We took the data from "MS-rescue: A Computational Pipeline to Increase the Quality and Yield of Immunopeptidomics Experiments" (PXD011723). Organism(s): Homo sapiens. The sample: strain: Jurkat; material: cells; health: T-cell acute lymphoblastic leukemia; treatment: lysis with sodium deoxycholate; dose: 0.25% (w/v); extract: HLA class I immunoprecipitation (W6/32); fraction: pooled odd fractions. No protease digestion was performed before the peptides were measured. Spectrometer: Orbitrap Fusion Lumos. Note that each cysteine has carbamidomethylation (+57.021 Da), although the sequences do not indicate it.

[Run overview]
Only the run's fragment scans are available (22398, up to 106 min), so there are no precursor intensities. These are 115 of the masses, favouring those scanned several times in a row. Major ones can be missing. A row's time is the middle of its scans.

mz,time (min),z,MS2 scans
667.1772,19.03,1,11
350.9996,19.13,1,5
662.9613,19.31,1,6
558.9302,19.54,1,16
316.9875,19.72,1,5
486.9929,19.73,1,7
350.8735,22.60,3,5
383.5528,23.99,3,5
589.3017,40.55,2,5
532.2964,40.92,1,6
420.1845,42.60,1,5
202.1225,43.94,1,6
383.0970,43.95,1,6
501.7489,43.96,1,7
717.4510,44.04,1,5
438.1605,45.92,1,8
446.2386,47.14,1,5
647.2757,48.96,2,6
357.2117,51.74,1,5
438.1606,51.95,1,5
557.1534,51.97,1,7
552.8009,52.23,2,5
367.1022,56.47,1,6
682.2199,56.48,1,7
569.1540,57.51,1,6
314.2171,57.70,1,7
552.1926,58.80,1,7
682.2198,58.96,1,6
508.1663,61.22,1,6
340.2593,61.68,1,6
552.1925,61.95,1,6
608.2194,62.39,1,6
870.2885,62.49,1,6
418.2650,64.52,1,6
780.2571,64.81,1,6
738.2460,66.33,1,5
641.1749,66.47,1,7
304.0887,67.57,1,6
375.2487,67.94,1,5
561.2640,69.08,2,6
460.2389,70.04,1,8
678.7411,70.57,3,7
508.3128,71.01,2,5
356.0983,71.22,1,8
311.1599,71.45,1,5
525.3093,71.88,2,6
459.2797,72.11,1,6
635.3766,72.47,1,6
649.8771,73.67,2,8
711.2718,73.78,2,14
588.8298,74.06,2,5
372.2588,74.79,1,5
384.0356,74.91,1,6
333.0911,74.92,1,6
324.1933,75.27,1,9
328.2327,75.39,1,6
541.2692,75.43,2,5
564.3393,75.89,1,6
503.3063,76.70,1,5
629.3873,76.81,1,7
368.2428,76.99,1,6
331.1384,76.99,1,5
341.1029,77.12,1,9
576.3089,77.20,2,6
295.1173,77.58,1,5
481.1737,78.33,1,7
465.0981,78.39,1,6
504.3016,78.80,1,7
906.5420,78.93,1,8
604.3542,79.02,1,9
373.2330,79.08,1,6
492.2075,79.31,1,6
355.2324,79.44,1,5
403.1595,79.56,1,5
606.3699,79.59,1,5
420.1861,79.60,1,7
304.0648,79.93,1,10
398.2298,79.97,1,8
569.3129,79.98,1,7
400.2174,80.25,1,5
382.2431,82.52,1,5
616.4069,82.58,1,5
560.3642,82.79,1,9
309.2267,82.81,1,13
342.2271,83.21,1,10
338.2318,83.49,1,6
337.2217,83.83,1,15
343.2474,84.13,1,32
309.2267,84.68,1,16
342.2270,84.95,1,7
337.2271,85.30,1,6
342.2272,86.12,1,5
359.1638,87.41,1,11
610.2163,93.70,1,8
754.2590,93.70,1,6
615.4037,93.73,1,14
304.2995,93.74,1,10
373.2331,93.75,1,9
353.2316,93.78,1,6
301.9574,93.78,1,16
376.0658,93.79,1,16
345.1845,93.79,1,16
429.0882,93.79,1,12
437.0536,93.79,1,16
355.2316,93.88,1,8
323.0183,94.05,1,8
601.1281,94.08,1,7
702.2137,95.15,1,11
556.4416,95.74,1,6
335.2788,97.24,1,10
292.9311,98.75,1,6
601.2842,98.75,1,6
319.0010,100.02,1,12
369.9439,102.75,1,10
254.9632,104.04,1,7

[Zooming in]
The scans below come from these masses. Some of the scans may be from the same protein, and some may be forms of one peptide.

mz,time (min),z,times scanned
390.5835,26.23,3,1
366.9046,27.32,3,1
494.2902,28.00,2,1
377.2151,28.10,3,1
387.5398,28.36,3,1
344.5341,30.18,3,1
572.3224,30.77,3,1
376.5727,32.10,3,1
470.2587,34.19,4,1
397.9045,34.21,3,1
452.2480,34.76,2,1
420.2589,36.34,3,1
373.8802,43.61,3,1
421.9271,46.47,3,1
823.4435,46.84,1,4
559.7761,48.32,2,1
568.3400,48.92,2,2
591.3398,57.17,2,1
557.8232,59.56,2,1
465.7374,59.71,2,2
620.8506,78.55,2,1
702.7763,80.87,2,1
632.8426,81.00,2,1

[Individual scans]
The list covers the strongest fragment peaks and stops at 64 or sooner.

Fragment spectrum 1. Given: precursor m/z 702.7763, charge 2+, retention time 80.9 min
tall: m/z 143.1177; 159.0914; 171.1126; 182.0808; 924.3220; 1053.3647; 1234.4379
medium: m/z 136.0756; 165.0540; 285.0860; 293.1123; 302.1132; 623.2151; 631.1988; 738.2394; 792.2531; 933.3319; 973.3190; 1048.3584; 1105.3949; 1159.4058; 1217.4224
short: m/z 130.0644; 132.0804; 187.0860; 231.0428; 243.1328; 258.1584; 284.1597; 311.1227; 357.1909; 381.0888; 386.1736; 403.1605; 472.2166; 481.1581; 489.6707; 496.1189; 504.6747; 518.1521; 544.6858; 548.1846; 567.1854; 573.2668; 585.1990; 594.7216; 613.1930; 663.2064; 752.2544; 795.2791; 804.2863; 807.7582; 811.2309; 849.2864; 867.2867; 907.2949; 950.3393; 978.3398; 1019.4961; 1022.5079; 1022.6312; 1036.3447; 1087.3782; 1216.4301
Suggested sequence: unidentified

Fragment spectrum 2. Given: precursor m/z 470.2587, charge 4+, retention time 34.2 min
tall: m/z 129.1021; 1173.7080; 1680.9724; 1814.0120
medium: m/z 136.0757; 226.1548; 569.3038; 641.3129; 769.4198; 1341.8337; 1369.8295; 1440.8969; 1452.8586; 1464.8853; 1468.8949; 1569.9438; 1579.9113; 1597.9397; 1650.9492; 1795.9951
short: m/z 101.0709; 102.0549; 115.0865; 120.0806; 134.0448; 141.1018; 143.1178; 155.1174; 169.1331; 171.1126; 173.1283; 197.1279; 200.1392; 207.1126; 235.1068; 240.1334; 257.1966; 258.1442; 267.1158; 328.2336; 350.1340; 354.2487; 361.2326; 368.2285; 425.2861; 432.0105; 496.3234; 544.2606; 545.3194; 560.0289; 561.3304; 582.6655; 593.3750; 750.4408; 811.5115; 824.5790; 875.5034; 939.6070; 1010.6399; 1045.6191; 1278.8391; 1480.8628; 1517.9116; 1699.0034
Suggested sequence: YADKRIKVAKPVVEM(ox)D, probability 99%
Source protein: Isocitrate dehydrogenase [NADP], mitochondrial (IDH2, P48735)
Peak labels:
1680.97,b15-CH4SO
1173.71,b10
641.31,y6-CH4SO
1650.95,y15-CH4SO
1579.91,y14-CH4SO
136.08,imm Y
1597.94,b14
1468.89,b13
1569.94,a14
1369.83,b12
1440.90,a13
1341.83,a12
1464.89,y13-CH4SO
1045.62,b9
207.11,a2
134.04,y1
875.50,b7
235.11,b2
544.26,y5-CH4SO
350.13,b3
102.05,imm E

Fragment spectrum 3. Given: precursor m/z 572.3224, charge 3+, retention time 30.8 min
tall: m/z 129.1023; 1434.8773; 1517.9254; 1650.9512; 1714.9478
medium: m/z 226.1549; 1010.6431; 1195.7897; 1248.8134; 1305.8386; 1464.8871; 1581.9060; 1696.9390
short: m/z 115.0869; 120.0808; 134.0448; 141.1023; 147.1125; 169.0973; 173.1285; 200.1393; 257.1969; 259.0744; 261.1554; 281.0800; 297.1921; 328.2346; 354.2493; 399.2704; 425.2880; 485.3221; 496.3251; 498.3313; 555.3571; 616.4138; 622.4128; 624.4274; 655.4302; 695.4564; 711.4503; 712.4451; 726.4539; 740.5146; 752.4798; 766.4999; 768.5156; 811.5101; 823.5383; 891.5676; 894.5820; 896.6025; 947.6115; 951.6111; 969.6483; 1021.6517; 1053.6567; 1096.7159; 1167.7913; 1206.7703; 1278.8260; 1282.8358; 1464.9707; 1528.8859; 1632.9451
Against scan 2, the neutral mass is about 163.06 Da lighter. Shared peaks include that scan's y1. Moved by the same mass: that scan's b7 to 712.45 (b6 here), b10 to 1010.64 (b9 here), b12 to 1206.77 (b11 here), b13 to 1305.84 (b12 here), b14 to 1434.88 (b13 here).
Suggested sequence: ADKRIKVAKPVVEM(ox)D, probability 99%
Source protein: Isocitrate dehydrogenase [NADP], mitochondrial (IDH2, P48735)
Peak labels:
1714.95,precursor
1434.88,b13
1305.84,b12
1581.91,b14
1464.89,y13-CH4SO
1010.64,b9
1206.77,b11
281.08,y2
1528.89,y13
297.19,int. AKP
712.45,b6
811.51,b7
134.04,y1

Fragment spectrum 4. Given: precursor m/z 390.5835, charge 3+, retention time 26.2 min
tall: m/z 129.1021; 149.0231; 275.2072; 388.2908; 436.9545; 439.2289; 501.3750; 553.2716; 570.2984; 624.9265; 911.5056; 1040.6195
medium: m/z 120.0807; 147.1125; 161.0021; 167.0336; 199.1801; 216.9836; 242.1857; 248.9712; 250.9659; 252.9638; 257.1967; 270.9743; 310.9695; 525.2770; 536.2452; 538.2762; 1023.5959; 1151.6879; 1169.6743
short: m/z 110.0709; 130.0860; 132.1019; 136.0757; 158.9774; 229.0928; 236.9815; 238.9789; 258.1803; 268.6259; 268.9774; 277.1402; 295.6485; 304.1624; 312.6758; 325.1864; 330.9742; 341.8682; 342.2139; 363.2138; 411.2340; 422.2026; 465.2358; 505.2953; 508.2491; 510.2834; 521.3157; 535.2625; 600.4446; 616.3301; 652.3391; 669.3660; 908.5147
Suggested sequence: KVNNNVLIKK, probability 99%
Source protein: Lysophospholipase D GDPD1 (GDPD1, Q8N9F7)
Peak labels:
129.10,y1-H2O
501.38,y4
553.27,b5-NH3
275.21,y2
570.30,b5
388.29,y3
439.23,b4-NH3
147.11,y1
257.20,y2-H2O
130.09,y1-NH3
600.44,y5
669.37,b6
325.19,b3-NH3
652.34,b6-NH3
342.21,b3
258.18,y2-NH3
277.14,b5-NH3^2+

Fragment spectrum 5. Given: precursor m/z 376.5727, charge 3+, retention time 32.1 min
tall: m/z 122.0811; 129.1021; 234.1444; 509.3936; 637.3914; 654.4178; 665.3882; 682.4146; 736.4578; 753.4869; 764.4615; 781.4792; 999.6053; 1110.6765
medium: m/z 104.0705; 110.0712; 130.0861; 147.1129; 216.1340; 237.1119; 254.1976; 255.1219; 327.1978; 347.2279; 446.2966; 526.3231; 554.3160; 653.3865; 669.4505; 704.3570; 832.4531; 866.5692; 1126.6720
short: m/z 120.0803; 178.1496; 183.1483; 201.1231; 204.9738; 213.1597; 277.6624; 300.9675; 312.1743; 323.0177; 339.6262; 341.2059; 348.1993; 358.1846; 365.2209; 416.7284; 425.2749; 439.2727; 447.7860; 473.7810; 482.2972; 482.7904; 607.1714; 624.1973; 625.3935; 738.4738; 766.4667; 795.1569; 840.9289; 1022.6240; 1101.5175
Suggested sequence: KLRFHVLSK, probability 99%
Source protein: Protein AATF (AATF, Q9NY61)
Peak labels:
665.39,b5-NH3
682.41,b5
999.61,y8
753.49,a6
129.10,y1-H2O
654.42,a5
234.14,y2
781.48,b6
764.46,b6-NH3
554.32,int. LRFH
130.09,y1-NH3
147.11,y1
347.23,y3
446.30,y4
216.13,y2-H2O
110.07,imm H
120.08,imm F
482.79,b8-NH3^2+
439.27,b7-NH3^2+
447.79,b7^2+
482.30,b8-H2O^2+

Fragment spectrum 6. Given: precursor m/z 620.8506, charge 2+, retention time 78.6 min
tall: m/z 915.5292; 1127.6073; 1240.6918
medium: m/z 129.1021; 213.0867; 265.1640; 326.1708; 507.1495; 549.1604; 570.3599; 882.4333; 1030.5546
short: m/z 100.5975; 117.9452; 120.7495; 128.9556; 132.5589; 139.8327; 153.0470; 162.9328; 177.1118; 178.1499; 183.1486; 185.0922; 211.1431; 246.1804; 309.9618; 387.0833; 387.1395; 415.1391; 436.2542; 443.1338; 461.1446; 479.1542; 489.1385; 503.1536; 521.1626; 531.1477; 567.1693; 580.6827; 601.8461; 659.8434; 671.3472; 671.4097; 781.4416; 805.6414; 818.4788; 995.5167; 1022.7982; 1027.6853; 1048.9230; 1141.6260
Suggested sequence: LPDPFTPNLKV, probability 99%
Source protein: CCR4-NOT transcription complex subunit 1 (CNOT1, A5YKK6)
Peak labels:
915.53,y8
1240.69,precursor
1127.61,y10
1030.55,y9
213.09,int. PD
882.43,b8
570.36,y5
326.17,b3
995.52,b9
183.15,a2
818.48,y7
246.18,y2
671.41,y6
211.14,b2
185.09,int. PD-CO

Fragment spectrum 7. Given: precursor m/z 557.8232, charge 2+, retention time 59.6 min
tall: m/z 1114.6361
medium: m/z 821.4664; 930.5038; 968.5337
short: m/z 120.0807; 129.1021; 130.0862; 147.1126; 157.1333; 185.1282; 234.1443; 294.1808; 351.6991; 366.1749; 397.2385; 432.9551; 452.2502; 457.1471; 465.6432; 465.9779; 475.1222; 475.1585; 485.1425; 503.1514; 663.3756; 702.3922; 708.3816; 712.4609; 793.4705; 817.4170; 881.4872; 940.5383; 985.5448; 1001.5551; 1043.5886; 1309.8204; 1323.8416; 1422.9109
Suggested sequence: LAYRGFIFK, probability 99%
Source protein: ERI1 exoribonuclease 3 (ERI3, O43414)
Peak labels:
1114.64,precursor
821.47,b7
968.53,b8
157.13,a2
129.10,y1-H2O
294.18,y2
147.11,y1
793.47,a7
708.38,b6
940.54,a8
185.13,b2
120.08,imm F
130.09,y1-NH3
1001.56,y8

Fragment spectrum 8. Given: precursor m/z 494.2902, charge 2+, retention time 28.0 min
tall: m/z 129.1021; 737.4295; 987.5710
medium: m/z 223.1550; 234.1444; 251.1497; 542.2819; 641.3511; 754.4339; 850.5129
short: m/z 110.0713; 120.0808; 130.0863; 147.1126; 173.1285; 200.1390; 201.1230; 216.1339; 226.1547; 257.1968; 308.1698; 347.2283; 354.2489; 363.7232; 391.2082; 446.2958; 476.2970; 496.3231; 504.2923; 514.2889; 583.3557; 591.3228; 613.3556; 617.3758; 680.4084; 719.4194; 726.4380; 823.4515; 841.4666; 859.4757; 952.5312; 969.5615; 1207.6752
Suggested sequence: HLGPHVISK, probability 99%
Source protein: Integrin alpha-4 (ITGA4, P13612)
Peak labels:
987.57,precursor
737.43,y7
129.10,y1-H2O
641.35,b6
850.51,y8
251.15,b2
754.43,b7
542.28,b5
223.16,a2
234.14,y2
110.07,imm H
841.47,b8
347.23,y3
613.36,a6
823.45,b8-H2O
391.21,int. GPHV
680.41,y6
726.44,a7
147.11,y1
216.13,y2-H2O
514.29,a5
719.42,y7-H2O
446.30,y4
130.09,y1-NH3
583.36,y5
201.12,int. IS
173.13,int. IS-CO
308.17,b3

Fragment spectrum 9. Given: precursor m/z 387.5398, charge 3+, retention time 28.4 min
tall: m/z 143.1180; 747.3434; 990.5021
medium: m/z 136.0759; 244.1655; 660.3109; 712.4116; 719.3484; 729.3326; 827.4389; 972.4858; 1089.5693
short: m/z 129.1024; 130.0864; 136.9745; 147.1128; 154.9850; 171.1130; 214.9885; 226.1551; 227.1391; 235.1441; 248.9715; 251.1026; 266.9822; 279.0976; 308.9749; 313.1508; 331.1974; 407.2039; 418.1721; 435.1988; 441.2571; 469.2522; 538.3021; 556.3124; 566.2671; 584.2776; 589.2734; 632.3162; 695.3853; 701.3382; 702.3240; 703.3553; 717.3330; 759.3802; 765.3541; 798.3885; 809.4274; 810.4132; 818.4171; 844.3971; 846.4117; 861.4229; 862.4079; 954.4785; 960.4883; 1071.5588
Suggested sequence: AVYDRPGASPK, probability 99%
Source protein: Nuclear pore complex protein Nup160 (NUP160, Q12769)
Peak labels:
990.50,y9
143.12,a2
244.17,y2
827.44,y8
972.49,y9-H2O
712.41,y7
136.08,imm Y
1089.57,y10
171.11,b2
435.20,int. YDR
226.16,y2-H2O
556.31,y6
129.10,y1-H2O
147.11,y1
331.20,y3
810.41,y8-NH3
809.43,y8-H2O
1071.56,y10-H2O
130.09,y1-NH3
695.39,y7-NH3
759.38,b7
279.10,int. YD
313.15,int. PGAS
227.14,y2-NH3
538.30,y6-H2O
251.10,int. YD-CO

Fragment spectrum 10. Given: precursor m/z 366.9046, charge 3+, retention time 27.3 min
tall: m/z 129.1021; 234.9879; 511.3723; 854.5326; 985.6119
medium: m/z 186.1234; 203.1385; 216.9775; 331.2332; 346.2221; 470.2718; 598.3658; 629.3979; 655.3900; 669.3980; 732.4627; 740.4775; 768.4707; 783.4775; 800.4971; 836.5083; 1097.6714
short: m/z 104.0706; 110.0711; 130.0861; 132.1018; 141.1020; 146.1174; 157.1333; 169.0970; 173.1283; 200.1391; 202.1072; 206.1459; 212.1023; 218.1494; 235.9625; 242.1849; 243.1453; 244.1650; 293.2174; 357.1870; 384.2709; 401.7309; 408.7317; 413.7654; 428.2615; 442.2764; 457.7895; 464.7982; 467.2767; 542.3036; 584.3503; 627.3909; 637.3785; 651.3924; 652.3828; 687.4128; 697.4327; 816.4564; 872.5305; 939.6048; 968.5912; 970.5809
Suggested sequence: IGKGGKNIKAL, probability 99%
Source protein: Heterogeneous nuclear ribonucleoprotein K (HNRNPK, P61978)
Peak labels:
985.61,y10
800.50,y8
783.48,y8-NH3
655.39,b7
740.48,a8
331.23,y3
768.47,b8
203.14,y2
132.10,y1
141.10,b3-H2O^2+
243.15,int. GKG
968.59,y10-NH3
627.39,a7
357.19,int. GGKN
464.80,y9^2+
637.38,b7-H2O

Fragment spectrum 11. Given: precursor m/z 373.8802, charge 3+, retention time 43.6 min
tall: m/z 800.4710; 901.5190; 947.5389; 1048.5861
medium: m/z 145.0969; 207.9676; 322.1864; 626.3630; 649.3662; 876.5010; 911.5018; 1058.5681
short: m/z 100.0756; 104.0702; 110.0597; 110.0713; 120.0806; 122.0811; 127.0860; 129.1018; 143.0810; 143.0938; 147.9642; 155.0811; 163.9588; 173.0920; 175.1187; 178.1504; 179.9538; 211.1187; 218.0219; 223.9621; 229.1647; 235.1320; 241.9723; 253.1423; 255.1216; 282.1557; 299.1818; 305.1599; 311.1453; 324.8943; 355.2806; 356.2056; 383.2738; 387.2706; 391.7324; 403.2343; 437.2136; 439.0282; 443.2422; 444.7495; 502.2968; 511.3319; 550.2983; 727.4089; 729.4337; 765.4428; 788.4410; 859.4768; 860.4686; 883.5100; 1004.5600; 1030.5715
Suggested sequence: ATAARVIDRF, probability 99%
Source protein: Protein AATF (AATF, Q9NY61)
Peak labels:
947.54,y8
1048.59,y9
876.50,y7
145.10,a2
322.19,y2
649.37,y5
120.08,imm F
173.09,b2
859.48,y7-NH3
788.44,y6-NH3
437.21,y3
550.30,y4
1030.57,y9-H2O
155.08,b2-H2O
305.16,y2-NH3
143.08,int. AA
299.18,int. AAR
403.23,y6^2+

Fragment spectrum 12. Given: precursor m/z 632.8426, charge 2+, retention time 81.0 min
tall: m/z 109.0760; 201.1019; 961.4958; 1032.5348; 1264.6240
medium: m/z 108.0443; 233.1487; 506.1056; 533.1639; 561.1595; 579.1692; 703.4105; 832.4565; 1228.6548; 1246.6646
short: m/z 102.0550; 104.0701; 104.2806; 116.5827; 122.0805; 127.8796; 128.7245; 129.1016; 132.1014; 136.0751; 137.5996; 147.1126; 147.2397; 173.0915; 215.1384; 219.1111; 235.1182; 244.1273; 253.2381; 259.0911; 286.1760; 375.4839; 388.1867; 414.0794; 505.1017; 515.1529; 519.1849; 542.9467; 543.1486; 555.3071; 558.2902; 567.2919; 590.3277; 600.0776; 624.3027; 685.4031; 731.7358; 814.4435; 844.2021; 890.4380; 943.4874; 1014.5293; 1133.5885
Suggested sequence: HPLELLEEATL, probability 99%
Source protein: Microtubule-actin cross-linking factor 1, isoforms 1/2/3/4/5 (MACF1, Q9UPN3)
Peak labels:
1032.53,b9
961.50,b8
233.15,y2
832.46,b7
703.41,b6
102.06,imm E
590.33,b5
132.10,y1
943.49,b8-H2O
567.29,b10^2+
814.44,b7-H2O
1133.59,b10
235.12,b2
1014.53,b9-H2O
286.18,y3-H2O
685.40,b6-H2O
215.14,y2-H2O
558.29,b10-H2O^2+

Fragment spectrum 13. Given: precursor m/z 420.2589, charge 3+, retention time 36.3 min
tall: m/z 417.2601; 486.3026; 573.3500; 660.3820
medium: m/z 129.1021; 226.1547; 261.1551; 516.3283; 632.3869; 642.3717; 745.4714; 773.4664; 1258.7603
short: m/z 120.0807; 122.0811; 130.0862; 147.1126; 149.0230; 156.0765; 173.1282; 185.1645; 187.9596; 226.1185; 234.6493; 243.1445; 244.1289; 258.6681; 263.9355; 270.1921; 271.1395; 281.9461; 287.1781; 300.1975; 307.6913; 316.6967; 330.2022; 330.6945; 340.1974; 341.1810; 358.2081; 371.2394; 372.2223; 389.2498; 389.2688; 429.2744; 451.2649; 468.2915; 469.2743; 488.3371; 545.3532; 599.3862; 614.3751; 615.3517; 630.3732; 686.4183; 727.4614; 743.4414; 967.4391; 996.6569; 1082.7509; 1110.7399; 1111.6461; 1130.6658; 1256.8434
Suggested sequence: RLFVGSIPKNK, probability 99%
Source protein: Heterogeneous nuclear ribonucleoprotein R (HNRNPR, O43390)
Peak labels:
486.30,y4
660.38,b6
417.26,b3
573.35,b5
642.37,b6-H2O
261.16,y2
632.39,a6
745.47,a7
129.10,y1-H2O
226.15,int. PK
516.33,b4
1258.76,precursor
773.47,b7
743.44,y7
340.20,int. PKN
469.27,y4-NH3
270.19,b2
389.25,y3
468.29,y4-H2O
488.34,a4
599.39,y5
120.08,imm F
244.13,y2-NH3
243.14,y2-H2O
686.42,y6
372.22,y7^2+
147.11,y1
130.09,y1-NH3
389.27,a3
287.18,b5^2+
330.69,b6^2+
371.24,y3-H2O
545.35,a5
300.20,y5^2+
258.67,b4^2+

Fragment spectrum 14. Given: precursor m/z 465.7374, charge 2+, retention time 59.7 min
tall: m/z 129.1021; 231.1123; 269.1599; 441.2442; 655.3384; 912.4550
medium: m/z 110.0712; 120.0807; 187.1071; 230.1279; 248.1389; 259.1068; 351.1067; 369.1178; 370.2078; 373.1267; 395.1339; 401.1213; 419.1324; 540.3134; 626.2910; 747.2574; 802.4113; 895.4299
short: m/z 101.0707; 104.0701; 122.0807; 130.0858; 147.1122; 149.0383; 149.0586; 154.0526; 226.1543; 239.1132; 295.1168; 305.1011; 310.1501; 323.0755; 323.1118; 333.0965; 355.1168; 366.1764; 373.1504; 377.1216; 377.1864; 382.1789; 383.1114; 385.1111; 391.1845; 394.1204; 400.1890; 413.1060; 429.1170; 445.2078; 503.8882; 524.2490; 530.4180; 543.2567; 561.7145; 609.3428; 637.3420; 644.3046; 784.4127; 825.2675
Suggested sequence: QFDVATHL, probability 99%
Source protein: Probable U3 small nucleolar RNA-associated protein 11 (UTP11, Q9Y3A2)
Peak labels:
441.24,y4
655.34,y6
269.16,y2
110.07,imm H
370.21,y3
540.31,y5
120.08,imm F
248.14,a2
259.11,b2-NH3
802.41,y7
644.30,b6-H2O
391.18,b7-H2O^2+
310.15,int. ATH
543.26,b5-H2O
400.19,b7^2+
373.15,b3-H2O
101.07,a1

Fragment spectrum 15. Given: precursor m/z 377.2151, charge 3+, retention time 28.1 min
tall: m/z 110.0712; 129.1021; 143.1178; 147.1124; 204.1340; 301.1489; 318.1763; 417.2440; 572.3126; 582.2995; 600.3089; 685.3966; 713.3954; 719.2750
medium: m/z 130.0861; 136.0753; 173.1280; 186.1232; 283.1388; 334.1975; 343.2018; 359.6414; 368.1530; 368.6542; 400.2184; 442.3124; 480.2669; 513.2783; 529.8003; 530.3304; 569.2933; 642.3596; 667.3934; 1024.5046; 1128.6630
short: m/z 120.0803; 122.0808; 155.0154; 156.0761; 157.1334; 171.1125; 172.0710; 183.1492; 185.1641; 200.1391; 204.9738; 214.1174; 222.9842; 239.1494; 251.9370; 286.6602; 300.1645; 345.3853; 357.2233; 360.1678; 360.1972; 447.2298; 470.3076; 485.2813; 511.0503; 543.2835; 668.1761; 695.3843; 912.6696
Suggested sequence: AVREGSLVNGK, probability 99%
Source protein: Fanconi anemia group I protein (FANCI, Q9NVI1)
Peak labels:
600.31,b6
417.24,y4
129.10,y1-H2O
318.18,y3
204.13,y2
685.40,a7
582.30,b6-H2O
572.31,a6
147.11,y1
301.15,y3-NH3
143.12,a2
713.40,b7
513.28,b5
130.09,y1-NH3
480.27,y9^2+
530.33,y5
400.22,y4-NH3
186.12,y2-H2O
529.80,y10^2+
485.28,a5
695.38,b7-H2O
171.11,b2
214.12,int. VN
300.16,y3-H2O
172.07,int. NG

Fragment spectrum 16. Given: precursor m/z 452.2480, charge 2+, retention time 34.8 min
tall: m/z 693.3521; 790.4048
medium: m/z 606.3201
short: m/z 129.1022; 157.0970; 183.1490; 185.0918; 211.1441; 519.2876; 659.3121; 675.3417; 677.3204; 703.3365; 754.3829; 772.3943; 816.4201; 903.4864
Suggested sequence: LPSSGRSSL, probability 85%; alternatively IPSSKRTD, probability 10%
More than one sequence is compatible with the scan.
Source protein: BAG family molecular chaperone regulator 3 (BAG3, O95817)
Peak labels (top candidate):
790.40,y8
693.35,y7
606.32,y6
903.49,precursor
772.39,b8
183.15,a2
675.34,y7-H2O
754.38,b8-H2O
211.14,b2
519.29,y5
185.09,int. PS
157.10,int. PS-CO

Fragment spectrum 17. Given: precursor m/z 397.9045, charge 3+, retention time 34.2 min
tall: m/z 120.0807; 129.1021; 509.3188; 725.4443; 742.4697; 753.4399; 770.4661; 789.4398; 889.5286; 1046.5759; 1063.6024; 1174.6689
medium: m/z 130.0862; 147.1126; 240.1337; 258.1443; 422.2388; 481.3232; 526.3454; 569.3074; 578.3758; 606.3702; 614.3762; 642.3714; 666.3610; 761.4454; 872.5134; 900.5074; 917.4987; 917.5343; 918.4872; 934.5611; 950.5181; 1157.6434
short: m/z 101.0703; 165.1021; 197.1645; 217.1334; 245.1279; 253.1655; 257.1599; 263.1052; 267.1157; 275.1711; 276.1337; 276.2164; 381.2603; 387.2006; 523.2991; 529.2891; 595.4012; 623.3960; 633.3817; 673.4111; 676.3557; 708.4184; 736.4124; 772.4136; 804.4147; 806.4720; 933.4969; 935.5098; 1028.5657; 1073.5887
Suggested sequence: KLRQPFFQK, probability 99%
Source protein: Protein SET (SET, Q01105) (or a close relative)
Peak labels:
1063.60,y8
129.10,y1-H2O
753.44,b6-NH3
1046.58,y8-NH3
742.47,a6
120.08,imm F
770.47,b6
509.32,b4-NH3
900.51,b7-NH3
950.52,y7
917.53,b7
130.09,y1-NH3
147.11,y1
422.24,y3
258.14,y2-NH3
666.36,y5
606.37,b5-NH3
526.35,b4
569.31,y4
1028.57,b8-NH3
101.07,imm Q
276.13,int. FQ
933.50,y7-NH3
257.16,y2-H2O
275.17,y2
245.13,int. PF
595.40,a5
217.13,int. PF-CO
529.29,int. RQPF
523.30,b8^2+
381.26,b3-NH3
623.40,b5

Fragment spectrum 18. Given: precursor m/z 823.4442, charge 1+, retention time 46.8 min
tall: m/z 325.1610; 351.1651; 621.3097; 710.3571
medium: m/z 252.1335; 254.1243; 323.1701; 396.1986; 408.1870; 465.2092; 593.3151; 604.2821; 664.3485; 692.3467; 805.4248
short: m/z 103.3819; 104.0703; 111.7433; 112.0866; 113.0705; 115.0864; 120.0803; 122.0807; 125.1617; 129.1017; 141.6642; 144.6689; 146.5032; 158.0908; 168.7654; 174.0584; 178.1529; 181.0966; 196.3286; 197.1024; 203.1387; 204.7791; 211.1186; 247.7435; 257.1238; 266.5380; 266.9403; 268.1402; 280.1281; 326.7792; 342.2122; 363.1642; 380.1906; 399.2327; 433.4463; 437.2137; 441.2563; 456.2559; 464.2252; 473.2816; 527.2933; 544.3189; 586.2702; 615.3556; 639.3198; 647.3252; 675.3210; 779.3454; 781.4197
Suggested sequence: (pyro)-QPAAGGRAL, probability 99%
Source protein: POLG alternative reading frame (POLGARF, A0A3B3IS91)
Peak labels:
621.31,b7
351.17,b4
408.19,b5
323.17,a4
805.42,precursor-H2O
252.13,a3
664.35,a8
465.21,b6
593.32,a7
604.28,b7-NH3
692.35,b8
675.32,b8-NH3
615.36,y7
437.21,a6
280.13,b3
527.29,y6-NH3
380.19,a5
112.09,imm R-NH3
544.32,y6
473.28,y5
203.14,y2
456.26,y5-NH3
399.23,y4-NH3
181.10,a2
257.12,int. AAGG

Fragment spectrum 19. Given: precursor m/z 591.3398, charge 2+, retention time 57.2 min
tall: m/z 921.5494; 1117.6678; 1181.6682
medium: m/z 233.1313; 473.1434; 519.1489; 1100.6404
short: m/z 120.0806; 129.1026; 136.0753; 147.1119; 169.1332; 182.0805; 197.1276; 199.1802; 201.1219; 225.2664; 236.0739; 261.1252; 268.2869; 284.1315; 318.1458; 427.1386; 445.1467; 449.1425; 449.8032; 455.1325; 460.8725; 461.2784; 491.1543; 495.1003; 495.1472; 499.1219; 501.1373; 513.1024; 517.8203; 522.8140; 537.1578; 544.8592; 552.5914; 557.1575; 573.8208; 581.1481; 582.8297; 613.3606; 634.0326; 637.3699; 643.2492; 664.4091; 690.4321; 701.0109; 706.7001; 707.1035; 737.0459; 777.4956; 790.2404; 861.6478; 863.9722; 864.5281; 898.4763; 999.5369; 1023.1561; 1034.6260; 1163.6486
Suggested sequence: M(ox)LGSLLRTFK, probability 99%
Source protein: Small ribosomal subunit protein uS14m (MRPS14, O60783)
Peak labels:
1181.67,precursor
921.55,y8
233.13,a2
129.10,y1-H2O
864.53,y7
120.08,imm F
261.13,b2
664.41,y5
777.50,y6
318.15,b3
461.28,y8^2+
517.82,y9^2+
1034.63,y9
582.83,precursor-NH3^2+
147.11,y1
197.13,b2-CH4SO

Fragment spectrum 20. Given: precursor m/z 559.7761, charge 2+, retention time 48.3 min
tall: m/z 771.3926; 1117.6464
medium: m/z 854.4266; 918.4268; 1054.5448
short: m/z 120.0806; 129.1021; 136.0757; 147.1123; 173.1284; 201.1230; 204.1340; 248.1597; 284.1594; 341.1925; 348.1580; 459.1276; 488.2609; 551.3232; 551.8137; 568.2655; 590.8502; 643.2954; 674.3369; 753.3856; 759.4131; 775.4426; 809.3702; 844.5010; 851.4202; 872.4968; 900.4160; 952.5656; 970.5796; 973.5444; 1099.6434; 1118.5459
Suggested sequence: SLM(ox)PWFHGK, probability 99%
Source protein: Megakaryocyte-associated tyrosine-protein kinase (MATK, P42679) (or a close relative)
Peak labels:
771.39,y6
918.43,y7
854.43,y7-CH4SO
173.13,a2
129.10,y1-H2O
201.12,b2
341.19,y3
1118.55,precursor
488.26,y4
348.16,b3
674.34,y5
204.13,y2
284.16,b3-CH4SO
568.27,int. PWFH
120.08,imm F
147.11,y1
851.42,b7-CH4SO

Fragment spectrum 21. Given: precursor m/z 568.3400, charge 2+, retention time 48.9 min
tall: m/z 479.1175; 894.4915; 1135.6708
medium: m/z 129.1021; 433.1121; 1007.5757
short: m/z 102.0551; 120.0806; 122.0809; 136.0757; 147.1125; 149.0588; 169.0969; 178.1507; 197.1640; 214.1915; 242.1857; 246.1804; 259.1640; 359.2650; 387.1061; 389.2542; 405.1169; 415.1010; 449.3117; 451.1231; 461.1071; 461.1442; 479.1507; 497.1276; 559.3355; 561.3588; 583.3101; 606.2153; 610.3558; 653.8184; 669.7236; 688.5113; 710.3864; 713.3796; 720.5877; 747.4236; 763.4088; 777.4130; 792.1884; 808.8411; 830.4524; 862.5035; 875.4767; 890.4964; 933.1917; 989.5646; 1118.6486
Suggested sequence: KLFGETTLVK, probability 99%
Source protein: Kinetochore-associated protein 1 (KNTC1, P50748)
Peak labels:
1135.67,precursor
894.49,y8
129.10,y1-H2O
1007.58,y9
989.56,b9
890.50,b8
747.42,y7
147.11,y1
242.19,b2
777.41,b7
246.18,y2
102.06,imm E
561.36,y5
120.08,imm F
862.50,a8
389.25,b3
559.34,precursor-H2O^2+
214.19,a2
359.27,y3

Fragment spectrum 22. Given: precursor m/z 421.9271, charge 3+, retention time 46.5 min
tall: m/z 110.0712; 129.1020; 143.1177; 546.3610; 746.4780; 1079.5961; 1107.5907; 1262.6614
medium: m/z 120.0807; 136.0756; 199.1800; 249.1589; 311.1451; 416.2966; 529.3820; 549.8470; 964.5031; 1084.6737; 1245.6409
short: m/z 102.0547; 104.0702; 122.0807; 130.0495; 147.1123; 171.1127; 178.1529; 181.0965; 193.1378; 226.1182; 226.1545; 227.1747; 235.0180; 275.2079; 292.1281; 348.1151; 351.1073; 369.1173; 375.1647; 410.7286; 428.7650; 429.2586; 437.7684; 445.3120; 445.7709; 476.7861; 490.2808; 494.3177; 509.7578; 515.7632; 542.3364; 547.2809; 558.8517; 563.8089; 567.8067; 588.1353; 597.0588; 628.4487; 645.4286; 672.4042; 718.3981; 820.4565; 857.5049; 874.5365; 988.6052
Suggested sequence: ILYQTVTGLKK, probability 99%
Source protein: Serine/threonine-protein kinase RIO1 (RIOK1, Q9BRS2)
Peak labels:
129.10,y1-H2O
746.48,y7
546.36,y5
136.08,imm Y
199.18,a2
645.43,y6
857.50,y8-NH3
227.17,b2
429.26,y8-NH3^2+
874.54,y8
445.31,y4
275.21,y2
147.11,y1
428.77,y8-H2O^2+
437.77,y8^2+

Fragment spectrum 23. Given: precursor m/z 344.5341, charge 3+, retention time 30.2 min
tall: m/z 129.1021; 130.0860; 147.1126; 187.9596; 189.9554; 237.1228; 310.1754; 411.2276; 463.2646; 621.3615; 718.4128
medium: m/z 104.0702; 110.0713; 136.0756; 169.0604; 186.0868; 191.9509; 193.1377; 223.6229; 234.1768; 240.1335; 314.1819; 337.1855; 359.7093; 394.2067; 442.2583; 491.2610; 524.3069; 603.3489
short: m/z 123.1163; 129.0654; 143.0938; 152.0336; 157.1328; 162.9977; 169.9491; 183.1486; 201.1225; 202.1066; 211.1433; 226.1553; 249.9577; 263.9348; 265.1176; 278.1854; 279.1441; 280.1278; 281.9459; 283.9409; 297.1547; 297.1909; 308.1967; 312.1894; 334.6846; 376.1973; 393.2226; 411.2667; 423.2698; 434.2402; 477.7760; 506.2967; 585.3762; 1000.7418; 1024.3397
Suggested sequence: GQKPPLTYK, probability 99%
Source protein: Cryptochrome-2 (CRY2, Q49AN0)
Peak labels:
129.10,y1-H2O
718.41,y6
147.11,y1
237.12,int. TY-CO
310.18,y2
130.09,y1-NH3
136.08,imm Y
394.21,b4-NH3
524.31,y4
603.35,y5-H2O
359.71,y6^2+
169.06,b2-NH3
186.09,b2
314.18,b3
491.26,b5-NH3
393.22,b4-H2O
265.12,int. TY
308.20,int. PPL
297.15,b3-NH3
506.30,y4-H2O
312.19,int. PLT
226.16,int. KP
434.24,b8-H2O^2+
211.14,int. PL
183.15,int. PL-CO

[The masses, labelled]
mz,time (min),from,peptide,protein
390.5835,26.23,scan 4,KVNNNVLIKK,GDPD1
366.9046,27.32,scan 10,IGKGGKNIKAL,HNRNPK
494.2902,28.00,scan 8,HLGPHVISK,ITGA4
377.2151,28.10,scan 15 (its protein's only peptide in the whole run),AVREGSLVNGK,FANCI (rests on one peptide)
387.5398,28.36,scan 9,AVYDRPGASPK,NUP160
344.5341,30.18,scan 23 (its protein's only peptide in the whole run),GQKPPLTYK,CRY2 (rests on one peptide)
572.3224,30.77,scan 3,ADKRIKVAKPVVEM(ox)D,IDH2
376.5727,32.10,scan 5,KLRFHVLSK,AATF
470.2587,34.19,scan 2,YADKRIKVAKPVVEM(ox)D,IDH2
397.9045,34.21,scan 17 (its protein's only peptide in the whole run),KLRQPFFQK,SET (or a close relative) (rests on one peptide)
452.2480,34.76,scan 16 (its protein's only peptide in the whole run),LPSSGRSSL,BAG3 (rests on one peptide)
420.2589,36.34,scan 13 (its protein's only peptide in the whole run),RLFVGSIPKNK,HNRNPR (rests on one peptide)
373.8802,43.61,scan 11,ATAARVIDRF,AATF
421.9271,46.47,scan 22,ILYQTVTGLKK,RIOK1
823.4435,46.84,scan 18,(pyro)-QPAAGGRAL,POLGARF
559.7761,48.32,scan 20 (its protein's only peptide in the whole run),SLM(ox)PWFHGK,MATK (or a close relative) (rests on one peptide)
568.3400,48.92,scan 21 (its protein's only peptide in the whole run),KLFGETTLVK,KNTC1 (rests on one peptide)
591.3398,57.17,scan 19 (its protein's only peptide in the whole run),M(ox)LGSLLRTFK,MRPS14 (rests on one peptide)
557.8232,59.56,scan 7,LAYRGFIFK,ERI3
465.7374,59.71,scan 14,QFDVATHL,UTP11
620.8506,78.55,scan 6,LPDPFTPNLKV,CNOT1
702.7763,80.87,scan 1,unknown,-
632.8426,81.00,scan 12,HPLELLEEATL,MACF1

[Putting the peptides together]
- Scans 2 and 3: 2 peptides of Isocitrate dehydrogenase [NADP], mitochondrial (IDH2, P48735). These scans cover residues 39-54 of its 452 residues.
- Scans 5 and 11: 2 peptides of Protein AATF (AATF, Q9NY61). These scans cover residues 31-40 and 514-522 of its 560 residues.